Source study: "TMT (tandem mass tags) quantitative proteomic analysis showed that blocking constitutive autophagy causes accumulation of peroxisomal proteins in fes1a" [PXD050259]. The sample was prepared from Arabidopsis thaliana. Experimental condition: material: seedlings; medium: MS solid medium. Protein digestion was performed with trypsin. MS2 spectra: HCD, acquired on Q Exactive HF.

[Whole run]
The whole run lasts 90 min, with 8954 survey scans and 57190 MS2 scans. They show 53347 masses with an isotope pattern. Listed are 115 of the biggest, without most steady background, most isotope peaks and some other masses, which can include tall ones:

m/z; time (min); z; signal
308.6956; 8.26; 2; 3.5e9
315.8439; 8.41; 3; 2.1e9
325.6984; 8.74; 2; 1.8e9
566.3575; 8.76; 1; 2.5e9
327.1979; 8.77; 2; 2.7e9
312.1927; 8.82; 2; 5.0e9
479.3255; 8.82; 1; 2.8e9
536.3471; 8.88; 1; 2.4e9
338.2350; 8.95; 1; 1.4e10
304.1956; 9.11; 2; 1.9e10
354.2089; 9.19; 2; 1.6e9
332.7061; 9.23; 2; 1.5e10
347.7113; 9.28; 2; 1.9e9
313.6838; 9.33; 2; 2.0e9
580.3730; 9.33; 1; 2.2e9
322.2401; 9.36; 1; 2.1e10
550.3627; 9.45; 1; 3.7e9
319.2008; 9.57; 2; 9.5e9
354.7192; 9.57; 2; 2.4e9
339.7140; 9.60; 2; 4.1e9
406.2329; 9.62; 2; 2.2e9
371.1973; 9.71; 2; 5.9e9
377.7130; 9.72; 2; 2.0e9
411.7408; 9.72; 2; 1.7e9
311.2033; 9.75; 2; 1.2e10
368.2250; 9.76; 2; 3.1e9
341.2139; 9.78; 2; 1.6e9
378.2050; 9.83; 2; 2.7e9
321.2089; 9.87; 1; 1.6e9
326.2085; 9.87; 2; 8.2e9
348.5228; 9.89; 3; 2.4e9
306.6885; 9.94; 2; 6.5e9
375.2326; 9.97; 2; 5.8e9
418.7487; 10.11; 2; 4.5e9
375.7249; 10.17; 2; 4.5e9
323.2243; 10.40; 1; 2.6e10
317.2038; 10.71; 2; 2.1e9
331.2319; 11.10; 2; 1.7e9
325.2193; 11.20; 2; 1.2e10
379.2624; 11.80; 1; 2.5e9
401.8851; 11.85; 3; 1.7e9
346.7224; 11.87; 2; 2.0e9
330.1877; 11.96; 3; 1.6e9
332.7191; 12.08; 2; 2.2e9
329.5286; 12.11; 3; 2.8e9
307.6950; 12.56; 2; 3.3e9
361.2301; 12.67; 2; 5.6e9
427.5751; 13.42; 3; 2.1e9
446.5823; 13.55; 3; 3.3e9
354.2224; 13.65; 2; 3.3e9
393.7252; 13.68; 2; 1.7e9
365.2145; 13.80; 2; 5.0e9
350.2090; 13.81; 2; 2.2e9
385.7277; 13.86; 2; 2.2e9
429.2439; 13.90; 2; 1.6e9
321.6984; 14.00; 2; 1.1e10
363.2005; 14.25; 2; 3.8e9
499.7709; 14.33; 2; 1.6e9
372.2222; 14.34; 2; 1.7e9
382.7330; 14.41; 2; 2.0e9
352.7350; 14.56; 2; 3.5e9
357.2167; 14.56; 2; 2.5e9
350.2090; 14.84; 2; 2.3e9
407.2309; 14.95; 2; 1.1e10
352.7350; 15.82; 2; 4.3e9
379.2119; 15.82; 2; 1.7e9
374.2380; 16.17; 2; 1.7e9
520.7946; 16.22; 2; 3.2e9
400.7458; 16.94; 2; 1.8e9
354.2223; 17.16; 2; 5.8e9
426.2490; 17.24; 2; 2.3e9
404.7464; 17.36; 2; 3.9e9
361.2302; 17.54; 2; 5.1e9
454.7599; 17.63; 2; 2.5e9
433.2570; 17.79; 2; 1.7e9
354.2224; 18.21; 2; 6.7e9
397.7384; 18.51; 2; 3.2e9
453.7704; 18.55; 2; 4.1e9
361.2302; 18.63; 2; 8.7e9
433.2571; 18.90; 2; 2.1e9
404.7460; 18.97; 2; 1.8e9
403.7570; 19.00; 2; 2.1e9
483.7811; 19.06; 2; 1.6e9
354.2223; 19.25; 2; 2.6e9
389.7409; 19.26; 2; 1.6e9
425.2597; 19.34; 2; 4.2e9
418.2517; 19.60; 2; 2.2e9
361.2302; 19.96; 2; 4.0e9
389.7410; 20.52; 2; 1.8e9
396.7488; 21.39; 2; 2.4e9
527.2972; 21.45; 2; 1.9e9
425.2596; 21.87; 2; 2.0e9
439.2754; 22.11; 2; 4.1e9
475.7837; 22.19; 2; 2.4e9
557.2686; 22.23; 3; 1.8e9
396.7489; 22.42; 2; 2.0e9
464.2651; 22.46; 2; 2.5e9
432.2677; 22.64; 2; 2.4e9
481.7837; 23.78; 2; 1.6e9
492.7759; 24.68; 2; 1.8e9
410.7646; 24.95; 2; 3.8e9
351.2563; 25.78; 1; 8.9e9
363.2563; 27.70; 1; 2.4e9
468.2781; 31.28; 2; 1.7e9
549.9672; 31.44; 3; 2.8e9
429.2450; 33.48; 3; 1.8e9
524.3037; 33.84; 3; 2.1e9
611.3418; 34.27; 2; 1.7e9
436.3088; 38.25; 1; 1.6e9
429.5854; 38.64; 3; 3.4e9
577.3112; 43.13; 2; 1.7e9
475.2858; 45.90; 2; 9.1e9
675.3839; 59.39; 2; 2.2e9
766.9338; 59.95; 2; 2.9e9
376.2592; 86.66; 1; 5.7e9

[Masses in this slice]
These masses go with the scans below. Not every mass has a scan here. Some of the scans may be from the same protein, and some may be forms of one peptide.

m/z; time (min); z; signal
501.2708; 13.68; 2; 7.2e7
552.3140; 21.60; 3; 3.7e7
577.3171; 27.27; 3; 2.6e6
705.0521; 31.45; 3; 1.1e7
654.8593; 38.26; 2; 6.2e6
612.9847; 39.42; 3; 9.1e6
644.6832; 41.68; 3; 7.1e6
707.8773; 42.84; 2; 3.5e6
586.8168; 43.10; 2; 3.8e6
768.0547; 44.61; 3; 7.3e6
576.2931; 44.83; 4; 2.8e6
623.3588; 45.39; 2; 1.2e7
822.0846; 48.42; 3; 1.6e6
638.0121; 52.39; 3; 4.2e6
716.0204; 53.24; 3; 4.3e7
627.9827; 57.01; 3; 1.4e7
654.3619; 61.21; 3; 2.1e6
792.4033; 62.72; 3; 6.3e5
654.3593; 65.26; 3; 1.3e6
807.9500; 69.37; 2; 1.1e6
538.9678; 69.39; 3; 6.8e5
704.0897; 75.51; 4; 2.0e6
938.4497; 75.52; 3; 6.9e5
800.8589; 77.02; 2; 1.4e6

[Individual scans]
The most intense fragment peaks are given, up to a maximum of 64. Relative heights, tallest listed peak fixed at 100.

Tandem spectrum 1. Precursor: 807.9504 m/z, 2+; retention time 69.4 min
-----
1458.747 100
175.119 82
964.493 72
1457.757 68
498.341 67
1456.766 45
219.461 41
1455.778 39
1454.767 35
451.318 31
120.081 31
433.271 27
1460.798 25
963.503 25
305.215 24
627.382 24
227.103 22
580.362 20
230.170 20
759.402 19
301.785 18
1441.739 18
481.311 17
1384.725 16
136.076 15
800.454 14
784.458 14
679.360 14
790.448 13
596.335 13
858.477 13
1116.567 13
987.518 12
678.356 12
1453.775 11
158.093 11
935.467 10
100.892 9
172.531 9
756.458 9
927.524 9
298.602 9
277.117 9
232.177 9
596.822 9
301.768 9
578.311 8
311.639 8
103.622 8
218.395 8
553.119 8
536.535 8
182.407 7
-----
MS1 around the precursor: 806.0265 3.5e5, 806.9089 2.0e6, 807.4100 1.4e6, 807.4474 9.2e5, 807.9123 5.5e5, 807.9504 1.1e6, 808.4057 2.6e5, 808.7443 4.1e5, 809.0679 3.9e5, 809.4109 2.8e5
Explained peaks: 175.119 [y1], 498.341 [y4], 433.271 [b1], 305.215 [intact tag], 627.382 [y5], 759.402 [b3], 481.311 [y4-17], 136.076 [immonium Y], 596.335 [b2], 858.477 [b4], 1116.567 [b6], 987.518 [b5], 158.093 [y1-17]
Shortlist: {"[TMTpro]-QYYVEEPLLR isolated at M+1": 0.99}

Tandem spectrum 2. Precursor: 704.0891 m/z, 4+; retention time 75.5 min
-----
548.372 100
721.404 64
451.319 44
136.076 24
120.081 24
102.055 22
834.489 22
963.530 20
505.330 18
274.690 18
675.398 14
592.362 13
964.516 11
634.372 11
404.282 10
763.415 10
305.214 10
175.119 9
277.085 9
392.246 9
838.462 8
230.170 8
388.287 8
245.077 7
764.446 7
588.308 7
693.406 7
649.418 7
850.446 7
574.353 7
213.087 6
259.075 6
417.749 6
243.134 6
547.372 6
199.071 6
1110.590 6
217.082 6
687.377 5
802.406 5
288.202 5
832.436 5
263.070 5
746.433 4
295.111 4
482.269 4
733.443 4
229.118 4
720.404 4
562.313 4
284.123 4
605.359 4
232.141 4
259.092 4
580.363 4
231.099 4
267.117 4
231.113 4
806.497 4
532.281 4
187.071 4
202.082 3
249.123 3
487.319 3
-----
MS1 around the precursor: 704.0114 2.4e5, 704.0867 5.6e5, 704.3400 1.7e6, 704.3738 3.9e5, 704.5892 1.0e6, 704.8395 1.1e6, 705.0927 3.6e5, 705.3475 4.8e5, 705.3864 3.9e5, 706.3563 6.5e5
Explained peaks: 548.372 [y2], 721.404 [b4], 451.319 [y1], 120.081 [immonium F], 102.055 [immonium E], 834.489 [b5], 963.530 [b6], 505.330 [b2], 274.690 [y2^2+], 592.362 [b3], 305.214 [intact tag], 277.085 [int(EM[Oxidation])], 392.246 [b1], 245.077 [int(ED)], 764.446 [y4], 693.406 [a4], 649.418 [y3], 574.353 [b3-18], 213.087 [int(TE-18)], 259.075 [int(EM[Oxidation]-18)], 243.134 [int(EL)], 199.071 [int(SE-18)], 217.082 [int(SE)], 263.070 [int(M[Oxidation]D)], 746.433 [y4-18], 295.111 [int(M[Oxidation]F)], 231.099 [int(TE)], 267.117 [int(M[Oxidation]F-28)], 231.113 [int(FT-18)], 806.497 [a5], 187.071 [int(GE)], 249.123 [int(FT)], 487.319 [b2-18]
Shortlist: {"[TMTpro]-SLSELEM[Oxidation]FTEDGENM[Oxidation]DTPK[TMTpro]": 0.99}

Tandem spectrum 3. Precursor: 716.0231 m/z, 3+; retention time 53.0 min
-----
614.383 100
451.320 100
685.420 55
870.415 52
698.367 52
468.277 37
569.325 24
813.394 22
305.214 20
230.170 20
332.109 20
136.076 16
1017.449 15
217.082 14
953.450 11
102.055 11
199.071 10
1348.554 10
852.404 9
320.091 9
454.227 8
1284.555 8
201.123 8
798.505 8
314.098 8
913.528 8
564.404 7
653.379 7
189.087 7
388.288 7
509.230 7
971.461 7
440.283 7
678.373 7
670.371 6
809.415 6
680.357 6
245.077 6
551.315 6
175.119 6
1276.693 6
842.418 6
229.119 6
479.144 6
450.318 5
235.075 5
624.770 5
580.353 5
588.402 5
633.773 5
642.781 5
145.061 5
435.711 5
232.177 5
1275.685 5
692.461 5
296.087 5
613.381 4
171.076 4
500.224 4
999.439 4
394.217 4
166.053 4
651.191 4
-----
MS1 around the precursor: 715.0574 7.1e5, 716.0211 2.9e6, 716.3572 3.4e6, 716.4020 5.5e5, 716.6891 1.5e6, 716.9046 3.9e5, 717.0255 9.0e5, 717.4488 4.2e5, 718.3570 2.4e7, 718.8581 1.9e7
Explained peaks: 614.383 [y2], 451.320 [y1], 685.420 [y3], 870.415 [b5], 698.367 [b3], 468.277 [b1], 569.325 [b2], 813.394 [b4], 305.214 [intact tag], 332.109 [int(SED)], 136.076 [immonium Y], 1017.449 [b6], 217.082 [int(SE)], 953.450 [b6-64], 102.055 [immonium E], 199.071 [int(SE-18)], 1348.554 [b9], 852.404 [b5-18], 320.091 [int(N[Deamidated]GM[Oxidation])], 1284.555 [b9-64], 201.123 [int(DL-28)], 798.505 [y4], 314.098 [int(SED-18)], 913.528 [y5], 189.087 [int(SE-28)], 440.283 [a1], 670.371 [a3], 680.357 [b3-18], 245.077 [int(EN[Deamidated])], 551.315 [b2-18], 842.418 [a5], 229.119 [int(DL)], 479.144 [int(M[Oxidation]SED)], 235.075 [int(M[Oxidation]S)], 999.439 [b6-18]
Shortlist: {"[TMTpro]-YTEN[Deamidated]GM[Oxidation]SEDLAYK[TMTpro]": 0.99}

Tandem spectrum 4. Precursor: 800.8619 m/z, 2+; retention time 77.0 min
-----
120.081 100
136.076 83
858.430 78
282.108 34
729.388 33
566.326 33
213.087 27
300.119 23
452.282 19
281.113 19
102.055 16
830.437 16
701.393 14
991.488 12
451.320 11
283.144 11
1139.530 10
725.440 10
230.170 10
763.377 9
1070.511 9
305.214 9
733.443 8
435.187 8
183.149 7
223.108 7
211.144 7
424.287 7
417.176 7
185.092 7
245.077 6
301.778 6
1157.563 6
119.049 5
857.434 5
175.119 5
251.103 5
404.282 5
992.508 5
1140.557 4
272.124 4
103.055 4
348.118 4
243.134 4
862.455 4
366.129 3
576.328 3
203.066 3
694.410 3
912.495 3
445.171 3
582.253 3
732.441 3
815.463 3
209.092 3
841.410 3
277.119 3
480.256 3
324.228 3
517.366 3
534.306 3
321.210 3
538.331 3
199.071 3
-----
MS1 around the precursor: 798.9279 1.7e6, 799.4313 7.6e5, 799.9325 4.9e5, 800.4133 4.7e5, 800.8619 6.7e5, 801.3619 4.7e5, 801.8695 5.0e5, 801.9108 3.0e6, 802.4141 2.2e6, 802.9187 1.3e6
Explained peaks: 120.081 [immonium F], 136.076 [immonium Y], 858.430 [b4], 282.108 [int(PDS-18)], 729.388 [b3], 566.326 [b2], 213.087 [int(PD)], 300.119 [int(PDS)], 452.282 [b1], 281.113 [y2], 102.055 [immonium E], 830.437 [a4], 701.393 [a3], 1139.530 [b7-18], 1070.511 [b6], 305.214 [intact tag], 223.108 [int(SY-28)], 424.287 [a1], 185.092 [int(PD-28)], 251.103 [int(SY)], 348.118 [int(DSY-18)], 366.129 [int(DSY)], 203.066 [int(DS)], 841.410 [b4-17], 538.331 [a2]
Shortlist: {"[TMTpro]-FNYEPDSYFD": 0.99}

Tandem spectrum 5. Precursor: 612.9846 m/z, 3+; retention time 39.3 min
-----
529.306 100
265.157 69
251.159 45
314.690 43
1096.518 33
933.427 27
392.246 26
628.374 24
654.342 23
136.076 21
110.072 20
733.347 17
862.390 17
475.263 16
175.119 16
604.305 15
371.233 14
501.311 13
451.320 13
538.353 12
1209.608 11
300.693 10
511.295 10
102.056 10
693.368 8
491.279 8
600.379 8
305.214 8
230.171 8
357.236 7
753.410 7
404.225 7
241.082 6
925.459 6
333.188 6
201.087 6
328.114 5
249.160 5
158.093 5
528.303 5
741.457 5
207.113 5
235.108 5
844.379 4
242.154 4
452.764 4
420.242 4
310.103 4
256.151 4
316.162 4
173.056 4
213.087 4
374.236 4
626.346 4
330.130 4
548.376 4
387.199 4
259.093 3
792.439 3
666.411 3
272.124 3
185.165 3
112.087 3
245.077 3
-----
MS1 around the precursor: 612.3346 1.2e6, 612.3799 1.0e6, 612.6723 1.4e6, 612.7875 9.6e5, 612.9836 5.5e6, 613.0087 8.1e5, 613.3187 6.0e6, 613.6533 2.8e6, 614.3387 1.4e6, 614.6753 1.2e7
Explained peaks: 529.306 [b2], 265.157 [b2^2+], 314.690 [b3^2+], 933.427 [y9], 392.246 [b1], 628.374 [b3], 136.076 [immonium Y], 110.072 [immonium H], 733.347 [y7], 862.390 [y8], 475.263 [y5], 175.119 [y1], 604.305 [y6], 371.233 [b4^2+], 501.311 [a2], 511.295 [b2-18], 102.056 [immonium E], 600.379 [a3], 305.214 [intact tag], 404.225 [y4], 241.082 [int(EE-18)], 333.188 [y3], 201.087 [int(AE)], 158.093 [y1-17], 741.457 [b4], 207.113 [int(YA-28)], 235.108 [int(YA)], 844.379 [y8-18], 452.764 [b5^2+], 256.151 [b2-18^2+], 316.162 [y3-17], 330.130 [int(AEE)], 387.199 [y4-17], 259.093 [int(EE)], 272.124 [int(EAA)], 112.087 [immonium R-17]
Shortlist: {"[TMTpro]-SHVIYAEEEAAGTR": 0.99}

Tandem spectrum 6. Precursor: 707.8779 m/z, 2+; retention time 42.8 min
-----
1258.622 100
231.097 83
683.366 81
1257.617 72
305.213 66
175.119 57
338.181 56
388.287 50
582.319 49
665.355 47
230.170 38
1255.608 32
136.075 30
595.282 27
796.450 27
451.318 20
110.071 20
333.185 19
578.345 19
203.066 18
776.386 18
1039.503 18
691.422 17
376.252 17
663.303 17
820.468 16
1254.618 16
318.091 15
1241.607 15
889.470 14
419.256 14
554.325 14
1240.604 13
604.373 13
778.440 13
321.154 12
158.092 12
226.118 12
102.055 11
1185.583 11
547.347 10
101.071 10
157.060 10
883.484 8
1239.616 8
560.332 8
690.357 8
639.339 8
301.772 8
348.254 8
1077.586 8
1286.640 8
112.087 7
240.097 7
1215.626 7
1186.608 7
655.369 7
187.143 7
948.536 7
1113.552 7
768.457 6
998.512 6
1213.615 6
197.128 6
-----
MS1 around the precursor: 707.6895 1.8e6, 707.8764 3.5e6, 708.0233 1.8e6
Explained peaks: 305.213 [intact tag], 175.119 [y1], 338.181 [y2], 136.075 [immonium Y], 595.282 [y4], 578.345 [b3], 1039.503 [y8], 691.422 [b4], 376.252 [b1], 820.468 [b5], 321.154 [y2-17], 158.092 [y1-17], 102.055 [immonium E], 101.071 [immonium Q], 560.332 [b3-18], 348.254 [a1], 112.087 [immonium R-17], 948.536 [b6]
Shortlist: {"[TMTpro]-ATTLEQEYR": 0.99}

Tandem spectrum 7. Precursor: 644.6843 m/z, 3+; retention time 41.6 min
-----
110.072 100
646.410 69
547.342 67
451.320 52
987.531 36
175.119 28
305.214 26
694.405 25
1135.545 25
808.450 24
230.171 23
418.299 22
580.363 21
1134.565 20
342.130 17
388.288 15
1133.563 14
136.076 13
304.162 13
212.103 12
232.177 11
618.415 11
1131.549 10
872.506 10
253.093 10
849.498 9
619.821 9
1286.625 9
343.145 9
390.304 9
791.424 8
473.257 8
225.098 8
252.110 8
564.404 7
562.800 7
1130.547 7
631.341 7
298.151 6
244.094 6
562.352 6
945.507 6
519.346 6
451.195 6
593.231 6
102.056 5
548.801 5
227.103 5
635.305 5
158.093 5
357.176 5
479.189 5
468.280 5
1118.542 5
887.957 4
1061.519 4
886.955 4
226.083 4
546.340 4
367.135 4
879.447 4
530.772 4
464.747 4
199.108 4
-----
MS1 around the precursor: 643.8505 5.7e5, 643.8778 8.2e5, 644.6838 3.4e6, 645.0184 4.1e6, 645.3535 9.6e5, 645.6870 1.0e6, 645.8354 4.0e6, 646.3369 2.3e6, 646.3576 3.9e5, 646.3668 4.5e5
Explained peaks: 110.072 [immonium H], 646.410 [b3], 547.342 [b2], 451.320 [y1], 987.531 [b6], 305.214 [intact tag], 694.405 [y3], 808.450 [y4], 418.299 [b1], 580.363 [y2], 342.130 [int(PED)], 618.415 [a3], 872.506 [b5], 253.093 [int(DH)], 619.821 [b8^2+], 1286.625 [y8], 390.304 [a1], 791.424 [y4-17], 473.257 [y5^2+], 225.098 [int(DH-28)], 252.110 [int(HN)], 562.800 [b7^2+], 244.094 [int(NE)], 562.352 [y2-18], 945.507 [y5], 519.346 [a2], 593.231 [int(PEDHN)], 102.056 [immonium E], 227.103 [int(PE)], 635.305 [y8-17^2+], 479.189 [int(PEDH)], 226.083 [int(NE-18)], 367.135 [int(DHN)], 530.772 [y6^2+], 464.747 [y5-17^2+], 199.108 [int(PE-28)]
Shortlist: {"[TMTpro]-LEVPEDHNNEK[TMTpro]": 0.99}

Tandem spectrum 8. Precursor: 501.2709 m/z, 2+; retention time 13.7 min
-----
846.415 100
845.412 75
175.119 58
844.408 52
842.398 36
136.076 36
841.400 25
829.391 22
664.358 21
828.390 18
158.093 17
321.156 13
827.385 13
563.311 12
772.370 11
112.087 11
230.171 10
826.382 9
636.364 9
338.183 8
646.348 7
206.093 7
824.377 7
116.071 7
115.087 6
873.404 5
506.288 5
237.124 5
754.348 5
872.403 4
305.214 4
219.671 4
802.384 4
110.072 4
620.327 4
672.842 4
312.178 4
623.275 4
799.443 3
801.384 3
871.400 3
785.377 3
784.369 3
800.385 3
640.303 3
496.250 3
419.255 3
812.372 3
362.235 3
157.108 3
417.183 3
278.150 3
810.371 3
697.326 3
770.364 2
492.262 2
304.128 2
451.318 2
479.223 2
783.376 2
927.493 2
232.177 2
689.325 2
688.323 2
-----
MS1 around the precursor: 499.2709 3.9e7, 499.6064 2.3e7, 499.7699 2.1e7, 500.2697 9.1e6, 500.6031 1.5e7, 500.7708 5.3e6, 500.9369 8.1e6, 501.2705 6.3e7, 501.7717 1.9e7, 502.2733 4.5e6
Explained peaks: 175.119 [y1], 136.076 [immonium Y], 664.358 [b5], 158.093 [y1-17], 321.156 [y2-17], 563.311 [b4], 112.087 [immonium R-17], 636.364 [a5], 338.183 [y2], 646.348 [b5-18], 506.288 [b3], 305.214 [intact tag], 623.275 [y6-17], 640.303 [y6], 496.250 [y4], 419.255 [b2], 362.235 [b1], 157.108 [y1-18], 492.262 [p-18^2+], 479.223 [y4-17]
Shortlist: {"[TMTpro]-GGSGTYR": 0.99}

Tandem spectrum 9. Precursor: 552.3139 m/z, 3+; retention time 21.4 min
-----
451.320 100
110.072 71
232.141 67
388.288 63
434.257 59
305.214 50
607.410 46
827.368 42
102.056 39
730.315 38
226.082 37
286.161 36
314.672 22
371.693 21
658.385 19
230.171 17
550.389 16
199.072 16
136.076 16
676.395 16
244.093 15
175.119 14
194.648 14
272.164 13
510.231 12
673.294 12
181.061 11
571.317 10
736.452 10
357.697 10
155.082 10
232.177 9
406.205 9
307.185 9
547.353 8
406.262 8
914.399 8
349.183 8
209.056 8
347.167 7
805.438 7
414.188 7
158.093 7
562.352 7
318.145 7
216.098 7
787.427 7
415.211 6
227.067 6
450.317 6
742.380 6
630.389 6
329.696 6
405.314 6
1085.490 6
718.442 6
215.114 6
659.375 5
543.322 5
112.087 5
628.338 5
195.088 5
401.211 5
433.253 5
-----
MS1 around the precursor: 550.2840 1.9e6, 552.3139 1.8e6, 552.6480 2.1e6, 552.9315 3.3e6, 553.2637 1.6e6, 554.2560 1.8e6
Explained peaks: 451.320 [y1], 305.214 [intact tag], 607.410 [y3], 102.056 [a1], 226.082 [b2-18], 658.385 [b3-18], 550.389 [y2], 676.395 [b3], 244.093 [b2], 736.452 [y4], 805.438 [b4], 216.098 [a2], 787.427 [b4-18], 227.067 [b2-17], 329.696 [b3-18^2+], 718.442 [y4-18]
Shortlist: {"ENK[TMTpro]ENEGVK[TMTpro]": 0.99}

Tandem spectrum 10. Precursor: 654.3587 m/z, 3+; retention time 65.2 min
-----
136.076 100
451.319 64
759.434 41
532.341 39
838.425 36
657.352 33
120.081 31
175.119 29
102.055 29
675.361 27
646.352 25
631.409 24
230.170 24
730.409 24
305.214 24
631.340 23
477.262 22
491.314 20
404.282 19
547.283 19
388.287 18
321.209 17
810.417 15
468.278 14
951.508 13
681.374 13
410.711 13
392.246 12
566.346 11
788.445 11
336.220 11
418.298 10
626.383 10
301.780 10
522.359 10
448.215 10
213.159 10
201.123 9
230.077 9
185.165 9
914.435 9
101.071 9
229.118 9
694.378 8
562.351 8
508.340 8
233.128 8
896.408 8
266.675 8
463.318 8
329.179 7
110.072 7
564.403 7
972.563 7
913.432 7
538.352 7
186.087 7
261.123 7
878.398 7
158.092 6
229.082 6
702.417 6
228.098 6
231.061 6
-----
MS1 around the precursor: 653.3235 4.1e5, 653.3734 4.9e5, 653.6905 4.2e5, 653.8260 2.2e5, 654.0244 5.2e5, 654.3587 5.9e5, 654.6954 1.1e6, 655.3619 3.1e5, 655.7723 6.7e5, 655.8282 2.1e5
Explained peaks: 759.434 [y7], 532.341 [b2], 175.119 [y1], 102.055 [immonium E], 646.352 [y6], 631.409 [b3], 305.214 [intact tag], 404.282 [b1], 547.283 [y5], 448.215 [y4], 101.071 [immonium Q], 158.092 [y1-17]
Shortlist: {"[TMTpro]-VQVENDNVLVVSGER": 0.99}

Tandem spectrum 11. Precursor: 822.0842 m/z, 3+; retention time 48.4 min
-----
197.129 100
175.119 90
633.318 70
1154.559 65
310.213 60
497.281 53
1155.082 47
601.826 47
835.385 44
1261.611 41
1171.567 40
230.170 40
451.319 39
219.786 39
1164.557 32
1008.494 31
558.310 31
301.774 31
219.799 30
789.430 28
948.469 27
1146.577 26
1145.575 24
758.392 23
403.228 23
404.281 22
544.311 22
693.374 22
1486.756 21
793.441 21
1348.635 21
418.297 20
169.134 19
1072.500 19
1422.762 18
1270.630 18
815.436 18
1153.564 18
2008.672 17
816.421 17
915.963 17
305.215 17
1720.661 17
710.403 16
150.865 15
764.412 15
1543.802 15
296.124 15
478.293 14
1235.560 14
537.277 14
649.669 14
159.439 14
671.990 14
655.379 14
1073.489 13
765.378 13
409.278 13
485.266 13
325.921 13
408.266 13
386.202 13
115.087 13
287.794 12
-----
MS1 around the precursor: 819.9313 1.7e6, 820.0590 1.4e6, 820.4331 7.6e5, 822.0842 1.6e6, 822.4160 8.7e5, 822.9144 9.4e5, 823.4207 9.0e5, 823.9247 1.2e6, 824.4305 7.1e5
Explained peaks: 175.119 [y1], 633.318 [y5], 601.826 [b8^2+], 835.385 [y7], 1261.611 [y11], 1164.557 [y10], 558.310 [b7^2+], 948.469 [y8], 758.392 [b11^2+], 403.228 [y3], 1348.635 [y12], 915.963 [b14^2+], 305.215 [intact tag], 655.379 [b3-17], 386.202 [y3-17]
Shortlist: {"[TMTpro]-RPNISNESPSELSDTELDR isolated at M+1": 0.90}

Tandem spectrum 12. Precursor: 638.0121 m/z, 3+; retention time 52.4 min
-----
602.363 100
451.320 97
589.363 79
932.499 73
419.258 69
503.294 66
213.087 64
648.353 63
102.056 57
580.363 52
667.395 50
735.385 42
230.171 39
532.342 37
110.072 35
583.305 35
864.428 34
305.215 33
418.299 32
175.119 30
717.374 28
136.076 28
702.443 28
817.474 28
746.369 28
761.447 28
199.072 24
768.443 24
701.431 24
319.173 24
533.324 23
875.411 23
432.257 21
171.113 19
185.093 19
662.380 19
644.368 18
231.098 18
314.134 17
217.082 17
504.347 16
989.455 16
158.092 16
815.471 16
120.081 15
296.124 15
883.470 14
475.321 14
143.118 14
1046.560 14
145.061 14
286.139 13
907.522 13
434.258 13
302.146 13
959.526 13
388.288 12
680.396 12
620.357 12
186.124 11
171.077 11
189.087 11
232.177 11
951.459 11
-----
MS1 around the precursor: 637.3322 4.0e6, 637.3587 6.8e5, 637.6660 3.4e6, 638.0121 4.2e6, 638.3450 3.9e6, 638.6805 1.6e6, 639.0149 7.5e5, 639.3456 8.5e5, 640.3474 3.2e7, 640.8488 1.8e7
Explained peaks: 451.320 [y1], 589.363 [b3], 932.499 [b6], 419.258 [b1], 102.056 [immonium E], 580.363 [y2], 667.395 [y3], 532.342 [b2], 305.215 [intact tag], 702.443 [b4], 817.474 [b5], 768.443 [y4], 314.134 [int(PDT)], 504.347 [a2], 296.124 [int(PDT-18)], 883.470 [y5], 286.139 [int(GLD)]
Shortlist: {"[TMTpro]-NIGLDDPDTSEK[TMTpro]": 0.99}
Probably mixed in: [TMTpro]-IDDSESGSNVVALGSR, charge 3, m/z 637.33; its peaks: 175.119 [y1], 319.173 [y3], 432.257 [y4], 503.294 [y5], 533.324 [b2], 602.363 [y6], 648.353 [b3], 701.431 [y7], 735.385 [b4], 815.471 [y8], 864.428 [b5], 951.459 [b6], 959.526 [y10], 1046.560 [y11]

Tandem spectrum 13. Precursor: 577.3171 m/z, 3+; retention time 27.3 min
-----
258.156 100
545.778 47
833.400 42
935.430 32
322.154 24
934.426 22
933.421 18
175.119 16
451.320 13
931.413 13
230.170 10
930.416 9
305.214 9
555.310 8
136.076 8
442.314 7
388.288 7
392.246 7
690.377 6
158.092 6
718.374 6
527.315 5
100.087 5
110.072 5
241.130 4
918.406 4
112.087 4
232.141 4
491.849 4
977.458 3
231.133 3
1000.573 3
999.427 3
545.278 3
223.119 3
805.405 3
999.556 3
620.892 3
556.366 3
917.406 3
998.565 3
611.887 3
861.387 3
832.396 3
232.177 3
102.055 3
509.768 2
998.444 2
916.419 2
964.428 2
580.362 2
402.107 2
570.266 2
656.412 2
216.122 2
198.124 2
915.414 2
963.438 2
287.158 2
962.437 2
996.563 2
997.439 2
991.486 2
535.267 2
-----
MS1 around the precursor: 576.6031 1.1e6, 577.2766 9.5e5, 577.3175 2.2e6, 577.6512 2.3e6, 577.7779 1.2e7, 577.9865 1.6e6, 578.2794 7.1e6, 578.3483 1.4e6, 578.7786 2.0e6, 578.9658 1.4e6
Explained peaks: no assignments
Shortlist: none found

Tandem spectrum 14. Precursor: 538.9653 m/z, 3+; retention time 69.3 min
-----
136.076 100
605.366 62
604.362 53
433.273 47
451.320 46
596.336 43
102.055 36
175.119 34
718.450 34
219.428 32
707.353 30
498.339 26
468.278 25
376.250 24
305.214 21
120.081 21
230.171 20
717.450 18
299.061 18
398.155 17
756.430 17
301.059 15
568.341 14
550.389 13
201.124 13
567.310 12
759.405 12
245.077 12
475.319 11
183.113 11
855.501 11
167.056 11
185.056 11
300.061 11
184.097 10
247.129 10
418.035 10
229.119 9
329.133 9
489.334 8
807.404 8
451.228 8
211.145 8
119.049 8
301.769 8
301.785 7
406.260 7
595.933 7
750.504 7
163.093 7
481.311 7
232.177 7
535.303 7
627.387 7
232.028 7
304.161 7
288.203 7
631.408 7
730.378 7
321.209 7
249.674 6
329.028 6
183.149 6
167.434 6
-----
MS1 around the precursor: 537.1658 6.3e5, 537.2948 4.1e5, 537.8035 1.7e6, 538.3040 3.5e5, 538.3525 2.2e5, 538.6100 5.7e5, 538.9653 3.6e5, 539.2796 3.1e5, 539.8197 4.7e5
Explained peaks: 136.076 [immonium Y], 433.273 [b1], 596.336 [b2], 102.055 [immonium E], 175.119 [y1], 498.339 [y4], 305.214 [intact tag], 756.430 [y6], 568.341 [a2], 759.405 [b3], 855.501 [y7], 481.311 [y4-17], 627.387 [y5], 288.203 [y2], 249.674 [y4^2+]
Shortlist: {"[TMTpro]-QYYVEEPLLR isolated at M+1": 0.99}

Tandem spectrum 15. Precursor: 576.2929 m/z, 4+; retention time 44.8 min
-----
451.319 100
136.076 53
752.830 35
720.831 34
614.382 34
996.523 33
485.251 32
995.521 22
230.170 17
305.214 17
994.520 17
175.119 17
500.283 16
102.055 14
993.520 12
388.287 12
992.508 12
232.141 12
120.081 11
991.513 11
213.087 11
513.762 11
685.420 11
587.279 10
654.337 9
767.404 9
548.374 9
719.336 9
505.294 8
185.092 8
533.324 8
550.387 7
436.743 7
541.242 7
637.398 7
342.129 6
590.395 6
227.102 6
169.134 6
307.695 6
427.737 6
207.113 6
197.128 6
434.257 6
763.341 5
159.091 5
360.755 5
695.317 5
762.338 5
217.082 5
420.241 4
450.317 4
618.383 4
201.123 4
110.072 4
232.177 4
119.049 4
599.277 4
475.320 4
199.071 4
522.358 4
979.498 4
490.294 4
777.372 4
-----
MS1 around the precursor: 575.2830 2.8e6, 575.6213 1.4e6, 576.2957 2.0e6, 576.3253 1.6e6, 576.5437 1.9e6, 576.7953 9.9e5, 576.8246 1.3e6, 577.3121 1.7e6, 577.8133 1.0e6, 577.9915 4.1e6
Relative to scan 3, the neutral mass is about 156.10 Da heavier. Shared peaks include scan 3's y1, y2 and y3.
Explained peaks: 451.319 [y1], 136.076 [immonium Y], 752.830 [b10^2+], 614.382 [y2], 485.251 [b5^2+], 305.214 [intact tag], 102.055 [immonium E], 513.762 [b6^2+], 685.420 [y3], 587.279 [b7^2+], 307.695 [y2^2+], 427.737 [b4^2+], 695.317 [b9^2+]
Shortlist: {"[TMTpro]-RYTEN[Deamidated]GM[Oxidation]SEDLAYK[TMTpro]": 0.98}

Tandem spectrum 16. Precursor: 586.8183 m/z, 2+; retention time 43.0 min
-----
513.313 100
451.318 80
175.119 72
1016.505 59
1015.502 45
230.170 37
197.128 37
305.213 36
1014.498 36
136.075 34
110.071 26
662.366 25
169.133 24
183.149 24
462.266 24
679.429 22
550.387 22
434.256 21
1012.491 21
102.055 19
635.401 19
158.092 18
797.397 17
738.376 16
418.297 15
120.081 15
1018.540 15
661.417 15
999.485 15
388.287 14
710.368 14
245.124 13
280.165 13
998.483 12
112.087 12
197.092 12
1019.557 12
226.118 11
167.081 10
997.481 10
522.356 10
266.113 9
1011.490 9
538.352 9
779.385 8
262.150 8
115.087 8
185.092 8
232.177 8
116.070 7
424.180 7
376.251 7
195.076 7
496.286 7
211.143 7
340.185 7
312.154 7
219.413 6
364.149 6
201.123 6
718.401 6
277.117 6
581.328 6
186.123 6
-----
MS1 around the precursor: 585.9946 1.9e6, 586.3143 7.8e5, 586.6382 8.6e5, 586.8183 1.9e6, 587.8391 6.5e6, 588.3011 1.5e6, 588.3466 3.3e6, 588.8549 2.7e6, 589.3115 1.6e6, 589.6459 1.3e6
Explained peaks: 175.119 [y1], 305.213 [intact tag], 462.266 [y4], 434.256 [b1], 102.055 [immonium E], 158.092 [y1-17], 797.397 [b4], 738.376 [y6], 120.081 [immonium F], 710.368 [b3], 245.124 [y2-17], 112.087 [immonium R-17], 779.385 [b4-18], 262.150 [y2], 581.328 [b2]
Shortlist: {"[TMTpro]-EFESISR isolated at M+1": 0.99}

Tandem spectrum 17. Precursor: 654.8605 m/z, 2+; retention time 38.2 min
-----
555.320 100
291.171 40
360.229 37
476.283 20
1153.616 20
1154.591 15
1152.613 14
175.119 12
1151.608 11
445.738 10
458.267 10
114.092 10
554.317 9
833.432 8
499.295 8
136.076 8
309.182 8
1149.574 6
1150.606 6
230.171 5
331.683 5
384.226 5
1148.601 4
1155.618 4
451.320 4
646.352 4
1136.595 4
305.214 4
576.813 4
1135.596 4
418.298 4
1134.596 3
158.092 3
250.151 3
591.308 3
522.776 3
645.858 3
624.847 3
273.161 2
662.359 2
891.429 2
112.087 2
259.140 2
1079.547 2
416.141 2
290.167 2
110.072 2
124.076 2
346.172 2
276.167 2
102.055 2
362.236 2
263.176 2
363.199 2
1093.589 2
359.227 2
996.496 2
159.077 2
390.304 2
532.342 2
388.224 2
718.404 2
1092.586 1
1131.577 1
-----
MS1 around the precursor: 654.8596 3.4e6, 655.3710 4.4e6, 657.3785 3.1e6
Explained peaks: 476.283 [y4], 175.119 [y1], 458.267 [y4-18], 833.432 [b5], 1136.595 [b8 iso2], 305.214 [intact tag], 1135.596 [b8 iso1], 418.298 [b1], 1134.596 [b8], 158.092 [y1-17], 591.308 [y5], 645.858 [p-18^2+], 112.087 [immonium R-17], 259.140 [y2-17], 346.172 [y3-17], 276.167 [y2], 102.055 [immonium E], 363.199 [y3], 390.304 [a1], 532.342 [b2], 718.404 [b4]
Shortlist: {"[TMTpro]-LNGEDISTR": 0.99}

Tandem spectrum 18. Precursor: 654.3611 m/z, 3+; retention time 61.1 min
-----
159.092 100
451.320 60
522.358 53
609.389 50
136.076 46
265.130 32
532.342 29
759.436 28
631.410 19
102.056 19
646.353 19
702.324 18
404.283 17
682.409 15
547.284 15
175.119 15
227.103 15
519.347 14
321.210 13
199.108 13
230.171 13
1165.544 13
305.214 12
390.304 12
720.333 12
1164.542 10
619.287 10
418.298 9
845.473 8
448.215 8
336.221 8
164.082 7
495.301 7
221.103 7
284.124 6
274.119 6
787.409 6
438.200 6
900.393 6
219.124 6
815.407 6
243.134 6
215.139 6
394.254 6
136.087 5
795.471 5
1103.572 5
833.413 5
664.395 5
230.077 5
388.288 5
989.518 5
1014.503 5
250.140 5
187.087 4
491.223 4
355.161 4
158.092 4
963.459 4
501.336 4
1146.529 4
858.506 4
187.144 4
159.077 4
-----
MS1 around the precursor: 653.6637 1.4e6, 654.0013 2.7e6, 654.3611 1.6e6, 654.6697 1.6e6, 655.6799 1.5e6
Same precursor as scan 10, but 4 min earlier. The peaks in common include scan 10's b1, b2, b3, y1, y4, y5, y6 and y7.
Explained peaks: 532.342 [b2], 759.436 [y7], 631.410 [b3], 102.056 [immonium E], 646.353 [y6], 404.283 [b1], 547.284 [y5], 175.119 [y1], 305.214 [intact tag], 448.215 [y4], 1103.572 [b7], 989.518 [b6], 158.092 [y1-17], 858.506 [y8]
Shortlist: {"[TMTpro]-VQVENDNVLVVSGER": 0.99}

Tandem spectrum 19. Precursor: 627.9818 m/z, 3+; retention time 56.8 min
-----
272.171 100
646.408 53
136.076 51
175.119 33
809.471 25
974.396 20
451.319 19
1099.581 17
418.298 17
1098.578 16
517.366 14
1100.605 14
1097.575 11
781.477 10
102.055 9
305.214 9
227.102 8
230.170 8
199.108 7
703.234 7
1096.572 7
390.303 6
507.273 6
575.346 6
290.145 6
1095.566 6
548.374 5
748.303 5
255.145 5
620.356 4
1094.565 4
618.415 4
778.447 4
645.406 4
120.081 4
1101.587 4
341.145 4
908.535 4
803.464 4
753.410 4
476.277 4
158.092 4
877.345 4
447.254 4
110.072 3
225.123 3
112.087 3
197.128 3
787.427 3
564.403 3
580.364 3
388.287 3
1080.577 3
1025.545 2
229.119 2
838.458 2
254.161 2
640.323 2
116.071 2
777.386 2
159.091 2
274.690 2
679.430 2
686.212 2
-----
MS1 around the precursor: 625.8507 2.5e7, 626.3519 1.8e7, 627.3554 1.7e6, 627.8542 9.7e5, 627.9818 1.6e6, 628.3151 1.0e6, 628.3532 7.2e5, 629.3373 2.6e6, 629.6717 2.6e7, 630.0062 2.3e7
Explained peaks: 272.171 [y2], 646.408 [b3], 136.076 [immonium Y], 175.119 [y1], 809.471 [b4], 974.396 [y8], 418.298 [b1], 517.366 [b2], 781.477 [a4], 102.055 [immonium E], 305.214 [intact tag], 227.102 [int(PE)], 199.108 [int(PE-28)], 703.234 [int(PENSC[Carbamidomethyl]D)], 390.303 [a1], 748.303 [y6], 255.145 [y2-17], 618.415 [a3], 341.145 [int(PEN)], 908.535 [b5], 158.092 [y1-17], 877.345 [y7], 112.087 [immonium R-17], 197.128 [int(VP)], 229.119 [int(VE)], 254.161 [y2-18]
Shortlist: {"[TMTpro]-IVEYVPENSC[Carbamidomethyl]DPR": 0.99}

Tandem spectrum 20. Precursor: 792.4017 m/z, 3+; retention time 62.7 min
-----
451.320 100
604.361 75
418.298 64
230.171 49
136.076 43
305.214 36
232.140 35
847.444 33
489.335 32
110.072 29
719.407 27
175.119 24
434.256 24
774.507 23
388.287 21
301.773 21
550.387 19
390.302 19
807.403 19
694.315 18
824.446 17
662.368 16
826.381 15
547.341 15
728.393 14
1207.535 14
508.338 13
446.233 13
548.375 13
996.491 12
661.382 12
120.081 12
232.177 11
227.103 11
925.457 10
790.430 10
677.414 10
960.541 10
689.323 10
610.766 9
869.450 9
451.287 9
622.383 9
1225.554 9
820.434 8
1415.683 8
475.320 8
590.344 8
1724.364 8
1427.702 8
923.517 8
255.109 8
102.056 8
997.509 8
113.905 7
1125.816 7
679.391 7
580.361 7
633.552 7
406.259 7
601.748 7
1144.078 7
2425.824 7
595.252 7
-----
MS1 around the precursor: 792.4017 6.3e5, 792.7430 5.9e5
Explained peaks: 305.214 [intact tag], 232.140 [y2], 847.444 [b6], 110.072 [immonium H], 175.119 [y1], 434.256 [b1], 662.368 [b3], 826.381 [y7], 547.341 [b2], 446.233 [y4], 996.491 [y9], 120.081 [immonium F], 925.457 [y8], 790.430 [b5], 960.541 [b7], 689.323 [y6], 1415.683 [y13], 102.056 [immonium E], 406.259 [a1]
Shortlist: {"[TMTpro]-EIN[Deamidated]GAGINASFAVHQDVDGR": 0.95}

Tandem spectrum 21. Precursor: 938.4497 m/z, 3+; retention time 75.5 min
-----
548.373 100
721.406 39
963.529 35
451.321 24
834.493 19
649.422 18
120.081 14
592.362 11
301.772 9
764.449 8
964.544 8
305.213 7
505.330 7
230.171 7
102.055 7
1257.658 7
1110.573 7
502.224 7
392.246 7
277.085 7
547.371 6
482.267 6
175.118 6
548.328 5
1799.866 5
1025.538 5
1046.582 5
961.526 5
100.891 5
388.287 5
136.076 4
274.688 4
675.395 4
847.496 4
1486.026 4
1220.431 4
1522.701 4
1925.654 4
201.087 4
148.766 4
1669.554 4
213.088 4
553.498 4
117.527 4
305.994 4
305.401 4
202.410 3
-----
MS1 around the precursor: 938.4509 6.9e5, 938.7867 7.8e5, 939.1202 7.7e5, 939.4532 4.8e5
The same neutral mass as scan 2, in a different charge state and at about the same time. The peaks in common include scan 2's b4, b5, b6, y1, y2, y2^2+, y3 and y4.
Explained peaks: 548.373 [y2], 721.406 [b4], 963.529 [b6], 451.321 [y1], 834.493 [b5], 649.422 [y3], 120.081 [immonium F], 592.362 [b3], 764.449 [y4], 305.213 [intact tag], 505.330 [b2], 102.055 [immonium E], 1257.658 [b8], 1110.573 [b7], 392.246 [b1], 277.085 [int(EM[Oxidation])], 1025.538 [y6], 961.526 [y6-64], 274.688 [y2^2+]
Shortlist: {"[TMTpro]-SLSELEM[Oxidation]FTEDGENM[Oxidation]DTPK[TMTpro]": 0.99}

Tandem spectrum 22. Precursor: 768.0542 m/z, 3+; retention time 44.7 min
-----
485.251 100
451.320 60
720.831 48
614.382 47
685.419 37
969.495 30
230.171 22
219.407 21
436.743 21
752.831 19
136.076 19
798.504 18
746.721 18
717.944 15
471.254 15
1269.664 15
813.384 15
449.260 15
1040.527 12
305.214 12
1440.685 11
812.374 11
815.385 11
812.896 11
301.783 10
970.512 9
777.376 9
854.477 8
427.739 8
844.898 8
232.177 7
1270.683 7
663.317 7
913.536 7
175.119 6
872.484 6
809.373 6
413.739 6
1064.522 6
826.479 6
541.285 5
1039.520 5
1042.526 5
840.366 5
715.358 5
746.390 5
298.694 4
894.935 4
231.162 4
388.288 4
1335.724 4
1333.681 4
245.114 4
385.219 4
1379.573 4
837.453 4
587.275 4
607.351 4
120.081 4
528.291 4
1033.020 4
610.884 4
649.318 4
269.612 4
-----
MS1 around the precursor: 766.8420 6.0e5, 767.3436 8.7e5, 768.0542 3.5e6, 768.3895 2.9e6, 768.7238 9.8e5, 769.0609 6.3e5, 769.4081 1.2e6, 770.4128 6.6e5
Same neutral mass as scan 15, in a different charge state and at about the same time. Recurring here: that scan's b4^2+, b5^2+, b7^2+, b10^2+, y1, y2 and y3.
Explained peaks: 485.251 [b5^2+], 451.320 [y1], 614.382 [y2], 685.419 [y3], 969.495 [b5], 752.831 [b10^2+], 136.076 [immonium Y], 798.504 [y4], 746.721 [p-64^3+], 1269.664 [y9-64], 305.214 [intact tag], 854.477 [b4], 427.739 [b4^2+], 844.898 [b12^2+], 913.536 [y5], 809.373 [b11^2+], 826.479 [a4], 231.162 [b1^2+], 587.275 [b7^2+], 607.351 [b2-17]
Shortlist: {"[TMTpro]-RYTEN[Deamidated]GM[Oxidation]SEDLAYK[TMTpro]": 0.99}

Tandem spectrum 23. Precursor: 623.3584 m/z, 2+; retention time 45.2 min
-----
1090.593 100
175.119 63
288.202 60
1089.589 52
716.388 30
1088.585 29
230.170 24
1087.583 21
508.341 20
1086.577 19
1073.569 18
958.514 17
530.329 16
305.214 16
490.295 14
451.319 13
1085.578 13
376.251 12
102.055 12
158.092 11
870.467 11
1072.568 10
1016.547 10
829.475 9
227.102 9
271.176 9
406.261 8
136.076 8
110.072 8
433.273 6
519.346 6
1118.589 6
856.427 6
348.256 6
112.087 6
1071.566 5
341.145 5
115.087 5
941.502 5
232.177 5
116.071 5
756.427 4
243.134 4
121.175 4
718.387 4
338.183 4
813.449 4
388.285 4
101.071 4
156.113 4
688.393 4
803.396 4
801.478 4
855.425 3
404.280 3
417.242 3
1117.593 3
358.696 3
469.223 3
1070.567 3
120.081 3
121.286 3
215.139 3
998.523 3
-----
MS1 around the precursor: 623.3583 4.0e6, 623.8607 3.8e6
Explained peaks: 175.119 [y1], 288.202 [y2], 716.388 [b5], 958.514 [b7], 530.329 [y4], 305.214 [intact tag], 490.295 [b3], 376.251 [b1], 102.055 [immonium E], 158.092 [y1-17], 870.467 [y8], 829.475 [b6], 271.176 [y2-17], 433.273 [b2], 348.256 [a1], 112.087 [immonium R-17], 341.145 [int(GGPE)], 756.427 [y6], 813.449 [y7], 688.393 [a5], 801.478 [a6], 417.242 [y3]
Shortlist: {"[TMTpro]-AGGPEIEIR": 0.99}

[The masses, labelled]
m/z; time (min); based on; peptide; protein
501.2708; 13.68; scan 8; [TMTpro]-GGSGTYR; ACC1 (or a close relative)
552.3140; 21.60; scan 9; ENK[TMTpro]ENEGVK[TMTpro]; HSP17.6
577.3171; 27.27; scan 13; unassigned; -
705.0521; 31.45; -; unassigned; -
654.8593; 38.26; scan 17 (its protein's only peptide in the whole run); [TMTpro]-LNGEDISTR; HISN7 (rests on one peptide)
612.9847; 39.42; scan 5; [TMTpro]-SHVIYAEEEAAGTR; ACC1
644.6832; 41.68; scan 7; [TMTpro]-LEVPEDHNNEK[TMTpro]; HSP17.6
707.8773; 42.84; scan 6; [TMTpro]-ATTLEQEYR; At3g58610
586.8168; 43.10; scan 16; [TMTpro]-EFESISR isolated at M+1; ACC1
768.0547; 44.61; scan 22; [TMTpro]-RYTEN[Deamidated]GM[Oxidation]SEDLAYK[TMTpro]; At3g58610
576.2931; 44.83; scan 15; [TMTpro]-RYTEN[Deamidated]GM[Oxidation]SEDLAYK[TMTpro]; At3g58610
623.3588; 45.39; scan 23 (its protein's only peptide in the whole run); [TMTpro]-AGGPEIEIR; DGR1 (rests on one peptide)
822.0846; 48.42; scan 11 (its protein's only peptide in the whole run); [TMTpro]-RPNISNESPSELSDTELDR isolated at M+1; HISN7 (rests on one peptide)
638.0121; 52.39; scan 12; [TMTpro]-NIGLDDPDTSEK[TMTpro]; ACC1
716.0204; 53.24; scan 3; [TMTpro]-YTEN[Deamidated]GM[Oxidation]SEDLAYK[TMTpro]; At3g58610
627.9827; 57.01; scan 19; [TMTpro]-IVEYVPENSC[Carbamidomethyl]DPR; ACC1
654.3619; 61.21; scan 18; [TMTpro]-VQVENDNVLVVSGER; HSP17.6
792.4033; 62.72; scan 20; [TMTpro]-EIN[Deamidated]GAGINASFAVHQDVDGR; At3g58610
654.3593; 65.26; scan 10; [TMTpro]-VQVENDNVLVVSGER; HSP17.6
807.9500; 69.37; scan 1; [TMTpro]-QYYVEEPLLR isolated at M+1; ACC1 (or a close relative)
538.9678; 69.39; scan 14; [TMTpro]-QYYVEEPLLR isolated at M+1; ACC1 (or a close relative)
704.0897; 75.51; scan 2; [TMTpro]-SLSELEM[Oxidation]FTEDGENM[Oxidation]DTPK[TMTpro]; ACC1
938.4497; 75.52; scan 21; [TMTpro]-SLSELEM[Oxidation]FTEDGENM[Oxidation]DTPK[TMTpro]; ACC1
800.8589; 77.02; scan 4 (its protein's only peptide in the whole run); [TMTpro]-FNYEPDSYFD; At1g32060 (rests on one peptide)

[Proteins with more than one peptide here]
- Scans 1, 2, 5, 8, 12, 14, 16, 19 and 21: 7 peptides of Acetyl-CoA carboxylase 1 (ACC1, Q38970). These scans cover residues 613-619, 647-660, 842-848, 1015-1033, 1113-1124, 1250-1259 and 1839-1851 of its 2254 residues. 2 of the peptides could also come from a close relative.
- Scans 3, 6, 15, 20 and 22: 4 peptides of Ketol-acid reductoisomerase, chloroplastic (At3g58610, Q05758). These scans cover residues 261-280, 299-307 and 331-344 of its 591 residues.
- Scans 7, 9, 10 and 18: 3 peptides of 17.6 kDa class II heat shock protein (HSP17.6, P29830). These scans cover residues 16-26, 72-86 and 89-97 of its 155 residues.
- Scans 11 and 17: 2 peptides of Bifunctional phosphatase IMPL2, chloroplastic (HISN7, Q6NPM8). These scans cover residues 67-85 and 216-224 of its 346 residues.